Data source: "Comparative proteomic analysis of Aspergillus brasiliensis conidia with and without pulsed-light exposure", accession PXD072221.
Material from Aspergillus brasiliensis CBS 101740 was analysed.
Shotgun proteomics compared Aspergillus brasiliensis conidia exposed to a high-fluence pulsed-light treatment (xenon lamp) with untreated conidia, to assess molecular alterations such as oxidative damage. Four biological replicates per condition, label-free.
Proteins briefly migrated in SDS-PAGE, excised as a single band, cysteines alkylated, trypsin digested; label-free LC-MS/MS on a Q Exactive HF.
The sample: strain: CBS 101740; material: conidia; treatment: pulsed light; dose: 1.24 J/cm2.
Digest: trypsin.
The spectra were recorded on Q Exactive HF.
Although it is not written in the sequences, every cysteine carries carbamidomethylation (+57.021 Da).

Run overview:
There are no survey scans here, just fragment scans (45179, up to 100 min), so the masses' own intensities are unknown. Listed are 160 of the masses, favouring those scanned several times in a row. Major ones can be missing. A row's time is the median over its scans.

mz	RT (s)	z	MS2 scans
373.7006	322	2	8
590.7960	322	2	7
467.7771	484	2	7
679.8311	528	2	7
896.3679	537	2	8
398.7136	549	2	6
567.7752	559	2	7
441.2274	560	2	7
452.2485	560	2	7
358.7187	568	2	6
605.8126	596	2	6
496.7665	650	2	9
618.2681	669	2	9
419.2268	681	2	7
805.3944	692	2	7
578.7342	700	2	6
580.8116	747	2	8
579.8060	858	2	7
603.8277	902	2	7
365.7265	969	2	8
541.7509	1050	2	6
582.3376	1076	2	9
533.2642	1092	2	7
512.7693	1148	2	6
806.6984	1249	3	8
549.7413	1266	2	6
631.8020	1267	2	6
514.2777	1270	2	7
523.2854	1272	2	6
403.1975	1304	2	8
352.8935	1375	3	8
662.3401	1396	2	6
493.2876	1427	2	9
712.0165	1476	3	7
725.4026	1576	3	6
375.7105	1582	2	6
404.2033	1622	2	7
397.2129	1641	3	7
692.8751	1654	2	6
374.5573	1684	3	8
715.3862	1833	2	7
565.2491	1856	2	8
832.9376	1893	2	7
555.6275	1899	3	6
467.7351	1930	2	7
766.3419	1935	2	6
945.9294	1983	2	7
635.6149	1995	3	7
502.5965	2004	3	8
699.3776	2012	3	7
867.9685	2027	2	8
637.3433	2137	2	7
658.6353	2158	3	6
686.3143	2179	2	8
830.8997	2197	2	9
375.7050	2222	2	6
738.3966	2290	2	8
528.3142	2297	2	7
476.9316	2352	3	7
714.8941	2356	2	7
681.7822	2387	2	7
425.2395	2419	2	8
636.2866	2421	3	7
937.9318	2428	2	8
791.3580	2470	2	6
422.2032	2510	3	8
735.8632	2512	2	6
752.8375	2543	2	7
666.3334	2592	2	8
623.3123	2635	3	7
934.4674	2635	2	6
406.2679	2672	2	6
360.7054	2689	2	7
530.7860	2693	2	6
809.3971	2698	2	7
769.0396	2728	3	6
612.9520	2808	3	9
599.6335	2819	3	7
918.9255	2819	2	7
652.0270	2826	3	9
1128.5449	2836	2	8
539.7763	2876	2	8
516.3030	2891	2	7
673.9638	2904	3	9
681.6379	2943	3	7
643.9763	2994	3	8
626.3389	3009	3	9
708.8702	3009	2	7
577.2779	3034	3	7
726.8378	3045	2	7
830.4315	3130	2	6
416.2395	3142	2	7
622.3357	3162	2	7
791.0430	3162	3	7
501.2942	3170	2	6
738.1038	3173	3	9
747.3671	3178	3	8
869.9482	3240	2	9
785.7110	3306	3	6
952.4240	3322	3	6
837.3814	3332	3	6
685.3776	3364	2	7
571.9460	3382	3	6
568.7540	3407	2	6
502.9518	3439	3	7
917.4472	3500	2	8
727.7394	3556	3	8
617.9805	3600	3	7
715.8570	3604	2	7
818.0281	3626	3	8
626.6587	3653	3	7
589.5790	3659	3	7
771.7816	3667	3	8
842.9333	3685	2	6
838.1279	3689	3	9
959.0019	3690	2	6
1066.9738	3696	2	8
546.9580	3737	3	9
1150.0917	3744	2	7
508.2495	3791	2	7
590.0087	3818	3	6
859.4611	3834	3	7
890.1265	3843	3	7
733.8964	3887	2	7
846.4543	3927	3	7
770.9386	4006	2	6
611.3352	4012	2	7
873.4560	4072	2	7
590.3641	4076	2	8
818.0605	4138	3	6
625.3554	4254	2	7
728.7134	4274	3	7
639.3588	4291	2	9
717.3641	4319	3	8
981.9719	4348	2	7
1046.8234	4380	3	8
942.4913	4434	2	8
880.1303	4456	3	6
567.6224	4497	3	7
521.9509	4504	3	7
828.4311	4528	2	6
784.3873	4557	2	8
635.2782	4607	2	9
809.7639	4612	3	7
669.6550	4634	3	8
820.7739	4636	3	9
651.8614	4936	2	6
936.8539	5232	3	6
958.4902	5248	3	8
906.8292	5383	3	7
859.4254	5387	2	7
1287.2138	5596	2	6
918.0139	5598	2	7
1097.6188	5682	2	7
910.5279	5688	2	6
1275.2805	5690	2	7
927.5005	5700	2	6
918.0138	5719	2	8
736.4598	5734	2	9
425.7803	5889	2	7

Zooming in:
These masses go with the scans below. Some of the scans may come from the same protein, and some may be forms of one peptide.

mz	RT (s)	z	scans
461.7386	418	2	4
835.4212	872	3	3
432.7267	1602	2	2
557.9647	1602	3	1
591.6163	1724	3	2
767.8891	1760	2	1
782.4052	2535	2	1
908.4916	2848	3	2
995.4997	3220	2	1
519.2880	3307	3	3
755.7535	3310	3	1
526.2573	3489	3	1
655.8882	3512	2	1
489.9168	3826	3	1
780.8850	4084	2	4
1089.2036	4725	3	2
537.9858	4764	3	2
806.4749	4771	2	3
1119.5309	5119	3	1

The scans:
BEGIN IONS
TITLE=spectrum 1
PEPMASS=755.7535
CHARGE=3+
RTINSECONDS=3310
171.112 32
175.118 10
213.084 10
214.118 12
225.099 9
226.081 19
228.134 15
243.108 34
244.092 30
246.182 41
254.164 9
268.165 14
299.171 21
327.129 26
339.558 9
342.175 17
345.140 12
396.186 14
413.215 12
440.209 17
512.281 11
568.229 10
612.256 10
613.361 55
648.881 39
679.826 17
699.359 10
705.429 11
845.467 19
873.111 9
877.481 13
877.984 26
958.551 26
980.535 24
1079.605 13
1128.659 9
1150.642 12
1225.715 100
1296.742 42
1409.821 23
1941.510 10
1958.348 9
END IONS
Putative IDs:
  AVQNVNETIAPAVIKENLDVK, probability 99%
From: Enolase (ASPBRDRAFT_129036, A0A1L9UGE4)
Peak identities: y11 = 1225.715, y11(2+) = 613.361, y12 = 1296.742, y2 = 246.182, y12(2+) = 648.881, int QN = 243.108, b2 = 171.112, int NE = 244.092, y16(2+)+i = 877.984, y8 = 958.551, int NET-H2O = 327.129, y13 = 1409.821, b3 = 299.171, int NE-H2O = 226.081, y7 = 845.467, int VQN = 342.175, int VQ = 228.134, b4-NH3 = 396.186, int PAV = 268.165, y16(2+) = 877.481, int NET = 345.140, int NV = 214.118, b4 = 413.215, b5 = 512.281, y13(2+) = 705.429, y6-H2O = 699.359, y10 = 1128.659

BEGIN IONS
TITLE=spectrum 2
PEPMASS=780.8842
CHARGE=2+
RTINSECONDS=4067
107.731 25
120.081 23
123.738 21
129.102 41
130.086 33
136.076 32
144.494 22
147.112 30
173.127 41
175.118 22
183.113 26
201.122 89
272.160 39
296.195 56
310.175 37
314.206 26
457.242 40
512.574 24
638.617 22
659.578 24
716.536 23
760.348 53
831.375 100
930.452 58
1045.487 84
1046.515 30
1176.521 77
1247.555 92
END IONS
Putative IDs:
  ISIAMDVASSEFYK, probability 99%
From: Enolase (ASPBRDRAFT_129036, A0A1L9UGE4)
Peak identities: y11 = 1247.555, b2 = 201.122, y9 = 1045.487, y10 = 1176.521, y8 = 930.452, b3-H2O = 296.195, y6 = 760.348, y1-H2O = 129.102, a2 = 173.127, y3 = 457.242, int SIA = 272.160, y2 = 310.175, y1-NH3 = 130.086, imm(Y) = 136.076, y1 = 147.112, b3 = 314.206, b2-H2O = 183.113, imm(F) = 120.081

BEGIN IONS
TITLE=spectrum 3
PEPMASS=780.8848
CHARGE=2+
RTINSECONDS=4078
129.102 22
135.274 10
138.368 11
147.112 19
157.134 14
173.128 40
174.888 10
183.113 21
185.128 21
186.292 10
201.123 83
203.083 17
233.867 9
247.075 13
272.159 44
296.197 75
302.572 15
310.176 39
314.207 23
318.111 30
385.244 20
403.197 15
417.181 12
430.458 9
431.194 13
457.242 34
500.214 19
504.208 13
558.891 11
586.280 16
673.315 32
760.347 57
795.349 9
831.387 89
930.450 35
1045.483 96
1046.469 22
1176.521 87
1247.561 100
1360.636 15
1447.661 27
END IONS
The same precursor as scan 2 and at about the same time. Recurring here: that scan's y1, y2, y3, y6, y8, y9, y10 and y11.
Putative IDs:
  ISIAMDVASSEFYK, probability 99%
From: Enolase (ASPBRDRAFT_129036, A0A1L9UGE4)
Peak identities: y11 = 1247.561, y9 = 1045.483, y7 = 831.387, y10 = 1176.521, b2 = 201.123, b3-H2O = 296.197, y6 = 760.347, int SIA = 272.159, a2 = 173.128, y2 = 310.176, y8 = 930.450, y3 = 457.242, y5 = 673.315, int AMD = 318.111, y13 = 1447.661, b3 = 314.207, y1-H2O = 129.102, int IA = 185.128, b2-H2O = 183.113, b4 = 385.244, y1 = 147.112, int AM = 203.083, y4 = 586.280, int SIAM = 403.197, y12 = 1360.636, int IA-CO = 157.134, int IAMD = 431.194, int MD = 247.075, int AMDV = 417.181

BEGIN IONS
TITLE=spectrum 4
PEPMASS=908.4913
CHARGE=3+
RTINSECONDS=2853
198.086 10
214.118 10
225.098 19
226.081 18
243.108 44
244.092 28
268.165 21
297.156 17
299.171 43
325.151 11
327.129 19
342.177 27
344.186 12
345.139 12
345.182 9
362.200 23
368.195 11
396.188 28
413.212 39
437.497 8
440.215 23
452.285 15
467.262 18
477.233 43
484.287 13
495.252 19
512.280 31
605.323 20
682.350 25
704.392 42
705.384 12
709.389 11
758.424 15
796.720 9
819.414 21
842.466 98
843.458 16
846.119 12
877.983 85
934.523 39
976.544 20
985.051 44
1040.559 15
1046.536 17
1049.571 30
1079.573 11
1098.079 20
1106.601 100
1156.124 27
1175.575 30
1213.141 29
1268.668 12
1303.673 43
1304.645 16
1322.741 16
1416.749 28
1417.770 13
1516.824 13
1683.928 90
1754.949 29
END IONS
Against scan 1, the neutral mass is about 458.21 Da heavier. Recurring here: scan 1's b3, b4 and b5. Moved by the same mass, divided by the ion's charge: that scan's y2 to 704.392 (y6 here), y7 to 1303.673 (y11 here), y8 to 1416.749 (y12 here), y11 to 1683.928 (y15 here), y11(2+) to 842.466 (y15(2+) here).
Putative IDs:
  AVQNVNETIAPAVIKENLDVKDQSK, probability 99%
From: Enolase (ASPBRDRAFT_129036, A0A1L9UGE4)
Peak identities: y20(2+) = 1106.601, y15(2+) = 842.466, y15 = 1683.928, y16(2+) = 877.983, int QN = 243.108, y18(2+) = 985.051, b3 = 299.171, y4 = 477.233, y11 = 1303.673, y6 = 704.392, b4 = 413.212, y17(2+) = 934.523, b5 = 512.280, y10 = 1175.575, y19(2+) = 1049.571, y16 = 1754.949, y22(2+) = 1213.141, y12 = 1416.749, int NE = 244.092, b4-NH3 = 396.188, int VQN = 342.177, y21(2+) = 1156.124, y3 = 362.200, int PAV = 268.165, y7 = 819.414, y20-NH3(2+) = 1098.079, y5 = 605.323, y18-NH3(2+) = 976.544, int NET-H2O = 327.129, b5-NH3 = 495.252, int NE-H2O = 226.081, y9 = 1046.536, y13(2+) = 758.424, y19-H2O(2+) = 1040.559, a5 = 484.287, int NET = 345.139, y3-H2O = 344.186, y23-NH3(2+) = 1268.668, int NV = 214.118, y3-NH3 = 345.182

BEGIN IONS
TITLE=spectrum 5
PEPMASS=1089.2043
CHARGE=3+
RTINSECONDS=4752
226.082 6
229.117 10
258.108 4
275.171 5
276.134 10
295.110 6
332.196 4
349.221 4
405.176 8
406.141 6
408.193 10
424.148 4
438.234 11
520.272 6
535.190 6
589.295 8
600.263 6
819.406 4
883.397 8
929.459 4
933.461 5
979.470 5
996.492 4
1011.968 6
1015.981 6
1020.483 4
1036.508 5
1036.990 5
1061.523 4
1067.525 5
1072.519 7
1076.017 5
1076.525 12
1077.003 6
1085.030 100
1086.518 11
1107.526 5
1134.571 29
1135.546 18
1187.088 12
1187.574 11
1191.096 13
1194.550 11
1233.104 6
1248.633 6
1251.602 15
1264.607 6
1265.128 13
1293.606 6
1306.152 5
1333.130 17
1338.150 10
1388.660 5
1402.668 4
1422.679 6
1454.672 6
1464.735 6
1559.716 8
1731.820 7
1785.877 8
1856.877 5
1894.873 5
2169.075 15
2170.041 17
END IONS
Putative IDs:
  LAFQEFM[+15.9949]IVPNTASSFSEGLRQGAEVYQK selected as M+2, probability 99%
From: Enolase (ASPBRDRAFT_129036, A0A1L9UGE4)
Peak identities: y20(2+) = 1085.030, y21(2+) = 1134.571, y20 = 2169.075, y22(2+) = 1191.096, y20-NH3(2+) = 1076.525, y3 = 438.234, y24(2+) = 1338.150, int FM[+15.9949]I = 408.193, int EV = 229.117, int FQ = 276.134, y16 = 1785.877, int FQE = 405.176, b5 = 589.295, b7 = 883.397, y13 = 1464.735, y4-NH3 = 520.272, y23(2+) = 1264.607, int FM[+15.9949] = 295.110, y18(2+) = 979.470, y19(2+) = 1036.508, y2 = 275.171, y24-CH4SO(2+) = 1306.152, y20-H2O(2+) = 1076.017, y17 = 1856.877, b7-CH4SO = 819.406, y25(2+) = 1402.668, b8 = 996.492, b3 = 332.196, int QE = 258.108, y9-NH3 = 1061.523

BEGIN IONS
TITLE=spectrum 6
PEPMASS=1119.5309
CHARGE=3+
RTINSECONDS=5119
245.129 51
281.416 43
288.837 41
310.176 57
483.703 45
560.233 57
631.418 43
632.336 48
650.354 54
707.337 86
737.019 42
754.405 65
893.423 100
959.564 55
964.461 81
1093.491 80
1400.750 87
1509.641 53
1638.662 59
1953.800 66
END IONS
Putative IDs:
  SLASKYPIVSIEDPFAEDDWEAWSYFYK, probability 90%
From: Enolase (ASPBRDRAFT_129036, A0A1L9UGE4)
Peak identities: y6 = 893.423, y5 = 707.337, y7 = 964.461, y8 = 1093.491, y15 = 1953.800, y12 = 1638.662, y2 = 310.176, int PFAED = 560.233, b9 = 959.564, b6 = 650.354, y11 = 1509.641, int PF = 245.129, b6-H2O = 632.336

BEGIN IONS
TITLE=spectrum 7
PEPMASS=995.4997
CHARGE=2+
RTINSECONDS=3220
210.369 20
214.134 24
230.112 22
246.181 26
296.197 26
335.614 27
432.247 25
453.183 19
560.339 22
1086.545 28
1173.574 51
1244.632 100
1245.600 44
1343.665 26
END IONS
Putative IDs:
  ISIAM[+15.9949]DVASSEFYKADVK, probability 90%
From: Enolase (ASPBRDRAFT_129036, A0A1L9UGE4)
Peak identities: y11 = 1244.632, y10 = 1173.574, y9 = 1086.545, y12 = 1343.665, y2 = 246.181, b3-H2O = 296.197, y4 = 432.247, y5 = 560.339

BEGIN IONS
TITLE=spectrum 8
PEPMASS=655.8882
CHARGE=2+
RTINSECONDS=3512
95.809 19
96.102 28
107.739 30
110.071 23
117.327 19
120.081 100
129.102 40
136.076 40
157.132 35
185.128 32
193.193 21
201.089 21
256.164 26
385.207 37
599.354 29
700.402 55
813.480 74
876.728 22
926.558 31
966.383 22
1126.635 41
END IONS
Putative IDs:
  AIAEIITPVVER, probability 99%
From: General negative regulator of transcription subunit 1 (ASPBRDRAFT_30296, A0A1L9UK13)
Peak identities: y7 = 813.480, y6 = 700.402, y10 = 1126.635, b4 = 385.207, a2 = 157.132, b2 = 185.128, y8 = 926.558, y5 = 599.354, b3 = 256.164, int AE = 201.089

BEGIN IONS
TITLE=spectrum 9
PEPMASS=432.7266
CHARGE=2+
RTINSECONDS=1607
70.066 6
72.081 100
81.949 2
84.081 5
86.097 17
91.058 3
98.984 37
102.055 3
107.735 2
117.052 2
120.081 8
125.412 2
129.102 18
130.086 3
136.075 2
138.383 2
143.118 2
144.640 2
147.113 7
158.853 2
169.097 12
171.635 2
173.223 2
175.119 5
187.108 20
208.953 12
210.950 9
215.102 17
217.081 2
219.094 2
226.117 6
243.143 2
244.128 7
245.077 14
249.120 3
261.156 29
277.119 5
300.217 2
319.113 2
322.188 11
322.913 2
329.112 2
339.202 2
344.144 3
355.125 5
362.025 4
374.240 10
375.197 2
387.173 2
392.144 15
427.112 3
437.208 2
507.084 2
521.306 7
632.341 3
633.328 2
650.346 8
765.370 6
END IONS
Putative IDs:
  VDEFLNK, probability 99%
From: Enolase (ASPBRDRAFT_129036, A0A1L9UGE4)
Peak identities: imm(V) = 72.081, y2 = 261.156, a2 = 187.108, y1-H2O = 129.102, b2 = 215.102, imm(L/I) = 86.097, int DEF = 392.144, int DE = 245.077, y3 = 374.240, imm(F) = 120.081, y5 = 650.346, y4 = 521.306, y1 = 147.113, y2-NH3 = 244.128, y6 = 765.370, imm(K-NH3) = 84.081, int EF = 277.119, imm(E) = 102.055, y1-NH3 = 130.086, y5-H2O = 632.341, b3 = 344.144, int DE-CO = 217.081, y2-H2O = 243.143, y5-NH3 = 633.328

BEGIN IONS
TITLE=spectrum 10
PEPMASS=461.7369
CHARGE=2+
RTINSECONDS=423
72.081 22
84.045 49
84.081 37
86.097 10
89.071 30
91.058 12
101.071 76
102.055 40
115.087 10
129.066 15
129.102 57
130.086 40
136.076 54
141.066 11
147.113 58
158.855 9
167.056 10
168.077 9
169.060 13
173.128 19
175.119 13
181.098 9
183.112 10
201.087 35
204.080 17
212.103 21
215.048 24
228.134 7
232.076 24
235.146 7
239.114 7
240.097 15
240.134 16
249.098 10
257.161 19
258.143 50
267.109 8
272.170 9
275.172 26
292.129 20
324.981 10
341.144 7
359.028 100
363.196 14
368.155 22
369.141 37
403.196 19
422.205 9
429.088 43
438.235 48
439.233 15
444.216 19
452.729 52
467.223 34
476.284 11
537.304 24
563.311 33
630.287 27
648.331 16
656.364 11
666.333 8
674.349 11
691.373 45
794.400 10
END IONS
Putative IDs:
  QGAEVYQK, probability 99%
From: Enolase (ASPBRDRAFT_129036, A0A1L9UGE4)
Peak identities: a1 = 101.071, y1 = 147.113, y1-H2O = 129.102, imm(Y) = 136.076, prec-H2O(2+) = 452.729, y2-NH3 = 258.143, imm(E-H2O) = 84.045, y3 = 438.235, y1-NH3 = 130.086, imm(E) = 102.055, b4-NH3 = 369.141, imm(K-NH3) = 84.081, int AE = 201.087, b5-H2O = 467.223, b6-H2O = 630.287, y2 = 275.172, y4 = 537.304, imm(V) = 72.081, b4-H2O = 368.155, int YQ = 292.129, y2-H2O = 257.161, y5-H2O = 648.331, b3-NH3 = 240.097, int GA = 129.066, b2-NH3 = 169.060, y7 = 794.400, b2-H2O = 168.077, y5 = 666.333, b3-H2O = 239.114
Another precursor seems to contribute: ACQSLTSR (2+), giving y1 = 175.119, b2 = 232.076, y3 = 363.196, y4 = 476.284, y5 = 563.311, y6 = 691.373

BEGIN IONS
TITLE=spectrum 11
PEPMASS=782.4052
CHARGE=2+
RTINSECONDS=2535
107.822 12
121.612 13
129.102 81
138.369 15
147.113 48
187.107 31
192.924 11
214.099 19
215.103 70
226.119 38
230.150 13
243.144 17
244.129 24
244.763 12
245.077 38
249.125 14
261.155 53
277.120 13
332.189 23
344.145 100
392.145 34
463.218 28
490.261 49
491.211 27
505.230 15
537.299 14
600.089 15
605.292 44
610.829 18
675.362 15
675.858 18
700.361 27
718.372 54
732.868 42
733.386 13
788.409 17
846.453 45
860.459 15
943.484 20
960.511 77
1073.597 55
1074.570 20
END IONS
Compared with scan 9, the neutral mass is about 699.36 Da heavier. Shared peaks include that scan's b2, b3, y1 and y2. Shifted by that mass: that scan's y3 to 1073.597 (y10 here).
Putative IDs:
  VDEFLNKLDGTANK, probability 99%
From: Enolase (ASPBRDRAFT_129036, A0A1L9UGE4)
Peak identities: b3 = 344.145, y1-H2O = 129.102, y9 = 960.511, b2 = 215.103, y10 = 1073.597, y7 = 718.372, y2 = 261.155, y5 = 490.261, y1 = 147.113, y8 = 846.453, y6 = 605.292, y13(2+) = 732.868, int DE = 245.077, int DEF = 392.145, a2 = 187.107, a4 = 463.218, b4 = 491.211, y7-H2O = 700.361, y2-NH3 = 244.129, y3 = 332.189, y9-NH3 = 943.484, y11(2+) = 610.829, y12(2+)+i = 675.858, y2-H2O = 243.144, int DEFL = 505.230, y12(2+) = 675.362, int EF-CO = 249.125, y10(2+) = 537.299, int EF = 277.120

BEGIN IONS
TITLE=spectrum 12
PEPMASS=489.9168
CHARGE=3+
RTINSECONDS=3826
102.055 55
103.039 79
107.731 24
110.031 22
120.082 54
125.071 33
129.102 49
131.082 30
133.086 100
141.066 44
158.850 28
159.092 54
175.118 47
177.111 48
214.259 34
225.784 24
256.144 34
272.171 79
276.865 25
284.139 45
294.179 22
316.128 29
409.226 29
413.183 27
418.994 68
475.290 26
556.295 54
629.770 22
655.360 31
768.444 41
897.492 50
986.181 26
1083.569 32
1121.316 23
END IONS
Putative IDs:
  GTEPWELVFHPR, probability 99%
From: Isochorismatase-like domain-containing protein (ASPBRDRAFT_154052, A0A1L9UHC8)
Peak identities: y2 = 272.171, imm(E) = 102.055, imm(F) = 120.082, y4 = 556.295, imm(W) = 159.092, y7 = 897.492, y1 = 175.118, b2-H2O = 141.066, y6 = 768.444, y8 = 1083.569, y5 = 655.360, a2 = 131.082, y3 = 409.226

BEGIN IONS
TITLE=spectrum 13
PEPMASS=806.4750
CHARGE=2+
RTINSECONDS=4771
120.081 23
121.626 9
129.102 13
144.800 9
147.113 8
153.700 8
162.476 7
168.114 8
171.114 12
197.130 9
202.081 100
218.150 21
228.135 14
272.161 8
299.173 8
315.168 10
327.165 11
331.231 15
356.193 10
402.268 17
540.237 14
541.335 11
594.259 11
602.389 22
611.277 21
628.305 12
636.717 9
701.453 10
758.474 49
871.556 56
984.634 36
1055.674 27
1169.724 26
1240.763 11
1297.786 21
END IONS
Putative IDs:
  SNLGANAILGVSLAIAK, probability 99%
From: Enolase (ASPBRDRAFT_129036, A0A1L9UGE4)
Peak identities: b2 = 202.081, y9 = 871.556, y8 = 758.474, y10 = 984.634, y11 = 1055.674, y12 = 1169.724, y6 = 602.389, y2 = 218.150, y14 = 1297.786, b7-NH3 = 611.277, y4 = 402.268, y3 = 331.231, b6-NH3 = 540.237, int NL = 228.135, y1-H2O = 129.102, b7 = 628.305, int LG = 171.114, y13 = 1240.763, b3 = 315.168, int NLGA = 356.193, y7 = 701.453, int SLA = 272.161, int NAI = 299.173, y1 = 147.113

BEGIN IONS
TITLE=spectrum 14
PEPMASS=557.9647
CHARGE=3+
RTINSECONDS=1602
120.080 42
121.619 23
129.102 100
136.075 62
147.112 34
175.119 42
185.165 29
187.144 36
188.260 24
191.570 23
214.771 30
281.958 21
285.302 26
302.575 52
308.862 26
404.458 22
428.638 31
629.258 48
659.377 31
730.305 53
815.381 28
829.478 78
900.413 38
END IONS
Putative IDs:
  RGGDQDTLGIQDLKR, probability 90%
From: Uncharacterized protein (ASPBRDRAFT_208306, A0A1L9UFZ2)
Peak identities: y7 = 829.478, b7 = 730.305, b6 = 629.258, y1 = 175.119, b9 = 900.413, y5 = 659.377

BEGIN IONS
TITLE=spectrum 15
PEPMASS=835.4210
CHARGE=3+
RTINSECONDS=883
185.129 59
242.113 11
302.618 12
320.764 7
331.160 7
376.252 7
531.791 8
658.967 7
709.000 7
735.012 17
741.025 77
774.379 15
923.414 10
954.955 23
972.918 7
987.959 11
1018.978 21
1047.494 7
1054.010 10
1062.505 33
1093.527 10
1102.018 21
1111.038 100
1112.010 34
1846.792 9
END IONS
Putative IDs:
  AIVPSGASTGQHEAHELRDGDKTK, probability 90%
From: Enolase (ASPBRDRAFT_129036, A0A1L9UGE4)
Peak identities: y21(2+) = 1111.038, y21(3+) = 741.025, b2 = 185.129, y20(2+) = 1062.505, y17(2+) = 954.955, y21-H2O(2+) = 1102.018, y19(2+) = 1018.978, int PSG = 242.113, y20-NH3(2+) = 1054.010, y3 = 376.252

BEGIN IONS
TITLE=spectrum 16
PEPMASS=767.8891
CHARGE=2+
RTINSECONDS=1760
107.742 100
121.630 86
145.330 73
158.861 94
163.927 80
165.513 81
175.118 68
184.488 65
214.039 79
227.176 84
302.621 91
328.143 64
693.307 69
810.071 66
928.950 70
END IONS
Putative IDs:
  LLNSEATINSSTER, probability 60%
From: General negative regulator of transcription subunit 1 (ASPBRDRAFT_30296, A0A1L9UK13), if the peptide is right
Peak identities: b2 = 227.176, y6 = 693.307, y1 = 175.118

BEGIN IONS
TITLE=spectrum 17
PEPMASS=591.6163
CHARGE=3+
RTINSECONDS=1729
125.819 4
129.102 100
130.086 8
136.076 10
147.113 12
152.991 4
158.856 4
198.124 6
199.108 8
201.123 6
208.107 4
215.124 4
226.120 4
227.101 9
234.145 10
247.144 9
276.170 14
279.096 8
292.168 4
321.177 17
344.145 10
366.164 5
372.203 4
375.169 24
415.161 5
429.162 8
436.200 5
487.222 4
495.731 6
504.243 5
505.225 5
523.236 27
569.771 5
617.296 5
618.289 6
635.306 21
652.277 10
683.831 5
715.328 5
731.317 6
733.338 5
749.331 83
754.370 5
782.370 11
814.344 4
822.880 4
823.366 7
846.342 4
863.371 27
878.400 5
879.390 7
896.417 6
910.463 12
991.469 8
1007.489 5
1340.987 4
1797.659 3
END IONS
Putative IDs:
  KYDLDFKNPESDSSK, probability 99%
From: Enolase (ASPBRDRAFT_129036, A0A1L9UGE4)
Peak identities: y1-H2O = 129.102, y7 = 749.331, y8 = 863.371, y5 = 523.236, y7(2+) = 375.169, b5 = 635.306, y3 = 321.177, int FK = 276.170, b7 = 910.463, y1 = 147.113, b6 = 782.370, imm(Y) = 136.076, y6 = 652.277, int DLD = 344.145, y2 = 234.145, int PE = 227.101, y9 = 991.469, int YD = 279.096, int PESD = 429.162, y1-NH3 = 130.086, int PE-CO = 199.108, y7-H2O = 731.317, y10(2+) = 569.771, y12(2+) = 683.831, y7-H2O(2+) = 366.164, b5-H2O = 617.296, b8-NH3(2+) = 504.243, b8-NH3 = 1007.489, y5-H2O = 505.225, y4 = 436.200, y8-NH3 = 846.342, y14(2+) = 822.880, b2 = 292.168

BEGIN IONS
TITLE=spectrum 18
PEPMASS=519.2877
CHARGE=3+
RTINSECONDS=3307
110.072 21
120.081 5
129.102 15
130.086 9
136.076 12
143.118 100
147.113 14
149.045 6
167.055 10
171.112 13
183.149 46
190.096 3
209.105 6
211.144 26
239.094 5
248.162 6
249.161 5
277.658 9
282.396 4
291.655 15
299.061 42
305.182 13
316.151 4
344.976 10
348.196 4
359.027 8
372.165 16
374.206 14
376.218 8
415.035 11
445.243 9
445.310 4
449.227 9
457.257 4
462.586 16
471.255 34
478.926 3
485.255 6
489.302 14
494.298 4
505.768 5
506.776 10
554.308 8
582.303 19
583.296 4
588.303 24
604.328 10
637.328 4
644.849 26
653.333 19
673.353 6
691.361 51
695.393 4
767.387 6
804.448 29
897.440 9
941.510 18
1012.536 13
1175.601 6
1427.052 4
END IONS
Putative IDs:
  GIPLYAHISDLAGTK, probability 99%
From: Enolase (ASPBRDRAFT_129036, A0A1L9UGE4)
Peak identities: a2 = 143.118, y7 = 691.361, int IP-CO = 183.149, y9(2+) = 471.255, y8 = 804.448, int IP = 211.144, y12(2+) = 644.849, y11(2+) = 588.303, imm(H) = 110.072, int PLYAH = 582.303, y9 = 941.510, y13(3+) = 462.586, int YAH = 372.165, y1-H2O = 129.102, y1 = 147.113, y5 = 489.302, int PLY = 374.206, b2 = 171.112, y3 = 305.182, y10 = 1012.536, imm(Y) = 136.076, y10(2+) = 506.776, y6 = 604.328, int PLYA = 445.243, y1-NH3 = 130.086, y4 = 376.218, y2 = 248.162, y7-H2O = 673.353, y11 = 1175.601, int AH = 209.105, int ISD = 316.151

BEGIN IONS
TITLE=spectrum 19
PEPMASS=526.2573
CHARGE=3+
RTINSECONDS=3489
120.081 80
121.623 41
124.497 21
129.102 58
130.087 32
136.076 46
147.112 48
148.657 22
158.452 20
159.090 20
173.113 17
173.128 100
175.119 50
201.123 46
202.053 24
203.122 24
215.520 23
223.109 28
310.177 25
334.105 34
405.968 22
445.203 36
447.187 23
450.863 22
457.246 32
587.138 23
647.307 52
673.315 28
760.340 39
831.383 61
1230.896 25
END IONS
Compared with scan 3, this peptide measures about 16.00 Da heavier. Shared peaks include scan 3's b2, y1, y2, y3, y5, y6 and y7.
Putative IDs:
  ISIAM[+15.9949]DVASSEFYK, probability 99%
From: Enolase (ASPBRDRAFT_129036, A0A1L9UGE4)
Peak identities: a2 = 173.128, imm(F) = 120.081, y7 = 831.383, y1-H2O = 129.102, b6 = 647.307, y1 = 147.112, imm(Y) = 136.076, b2 = 201.123, y6 = 760.340, int AM[+15.9949]D = 334.105, y3 = 457.246, y1-NH3 = 130.087, y5 = 673.315, y2 = 310.177, int IAM[+15.9949]D = 447.187

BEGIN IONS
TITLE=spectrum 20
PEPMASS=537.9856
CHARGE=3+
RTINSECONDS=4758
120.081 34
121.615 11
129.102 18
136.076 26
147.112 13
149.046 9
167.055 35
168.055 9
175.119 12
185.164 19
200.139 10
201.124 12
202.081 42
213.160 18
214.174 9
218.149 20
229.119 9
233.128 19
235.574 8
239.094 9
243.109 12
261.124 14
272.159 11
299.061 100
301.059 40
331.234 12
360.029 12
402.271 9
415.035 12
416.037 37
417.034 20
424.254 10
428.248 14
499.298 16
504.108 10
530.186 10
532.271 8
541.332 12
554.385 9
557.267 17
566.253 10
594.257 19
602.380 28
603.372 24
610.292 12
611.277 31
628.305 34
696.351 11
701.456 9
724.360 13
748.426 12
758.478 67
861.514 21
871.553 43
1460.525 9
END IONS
The same neutral mass as scan 13, at another charge and at about the same time. Shared peaks include that scan's y1, y2, y3, y4, y6, y7, y8 and y9.
Putative IDs:
  SNLGANAILGVSLAIAK, probability 99%
From: Enolase (ASPBRDRAFT_129036, A0A1L9UGE4)
Peak identities: y8 = 758.478, y9 = 871.553, b2 = 202.081, b7 = 628.305, b7-NH3 = 611.277, y6 = 602.380, y2 = 218.149, y1-H2O = 129.102, b6 = 557.267, b8-NH3 = 724.360, y1 = 147.112, b7-H2O = 610.292, int GAN = 243.109, y3 = 331.234, y2-NH3 = 201.124, int SLA = 272.159, y2-H2O = 200.139, y4 = 402.271, y7 = 701.456

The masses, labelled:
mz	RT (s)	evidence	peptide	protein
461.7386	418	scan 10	QGAEVYQK	Enolase (A0A1L9UGE4)
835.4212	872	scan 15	AIVPSGASTGQHEAHELRDGDKTK	Enolase (A0A1L9UGE4)
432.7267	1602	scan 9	VDEFLNK	Enolase (A0A1L9UGE4)
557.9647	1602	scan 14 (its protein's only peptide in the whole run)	RGGDQDTLGIQDLKR	Uncharacterized protein (A0A1L9UFZ2) (rests on one peptide)
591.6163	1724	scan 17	KYDLDFKNPESDSSK	Enolase (A0A1L9UGE4)
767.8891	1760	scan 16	LLNSEATINSSTER (uncertain)	General negative regulator of transcription subunit 1 (A0A1L9UK13), if the peptide is right
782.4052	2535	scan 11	VDEFLNKLDGTANK	Enolase (A0A1L9UGE4)
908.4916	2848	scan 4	AVQNVNETIAPAVIKENLDVKDQSK	Enolase (A0A1L9UGE4)
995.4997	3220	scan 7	ISIAM[+15.9949]DVASSEFYKADVK	Enolase (A0A1L9UGE4)
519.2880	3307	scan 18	GIPLYAHISDLAGTK	Enolase (A0A1L9UGE4)
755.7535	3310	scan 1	AVQNVNETIAPAVIKENLDVK	Enolase (A0A1L9UGE4)
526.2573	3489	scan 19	ISIAM[+15.9949]DVASSEFYK	Enolase (A0A1L9UGE4)
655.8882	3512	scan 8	AIAEIITPVVER	General negative regulator of transcription subunit 1 (A0A1L9UK13)
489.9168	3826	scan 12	GTEPWELVFHPR	Isochorismatase-like domain-containing protein (A0A1L9UHC8)
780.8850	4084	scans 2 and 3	ISIAMDVASSEFYK	Enolase (A0A1L9UGE4)
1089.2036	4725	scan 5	LAFQEFM[+15.9949]IVPNTASSFSEGLRQGAEVYQK selected as M+2	Enolase (A0A1L9UGE4)
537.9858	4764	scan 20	SNLGANAILGVSLAIAK	Enolase (A0A1L9UGE4)
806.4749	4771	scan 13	SNLGANAILGVSLAIAK	Enolase (A0A1L9UGE4)
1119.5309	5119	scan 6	SLASKYPIVSIEDPFAEDDWEAWSYFYK	Enolase (A0A1L9UGE4)

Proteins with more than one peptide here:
- Scans 1, 2, 3, 4, 5, 6, 7, 9, 10, 11, 13, 15, 17, 18, 19 and 20: 13 peptides of Enolase (ASPBRDRAFT_129036, A0A1L9UGE4). These scans cover residues 33-56, 65-120, 127-141, 164-192, 241-273 and 286-313 of its 438 residues.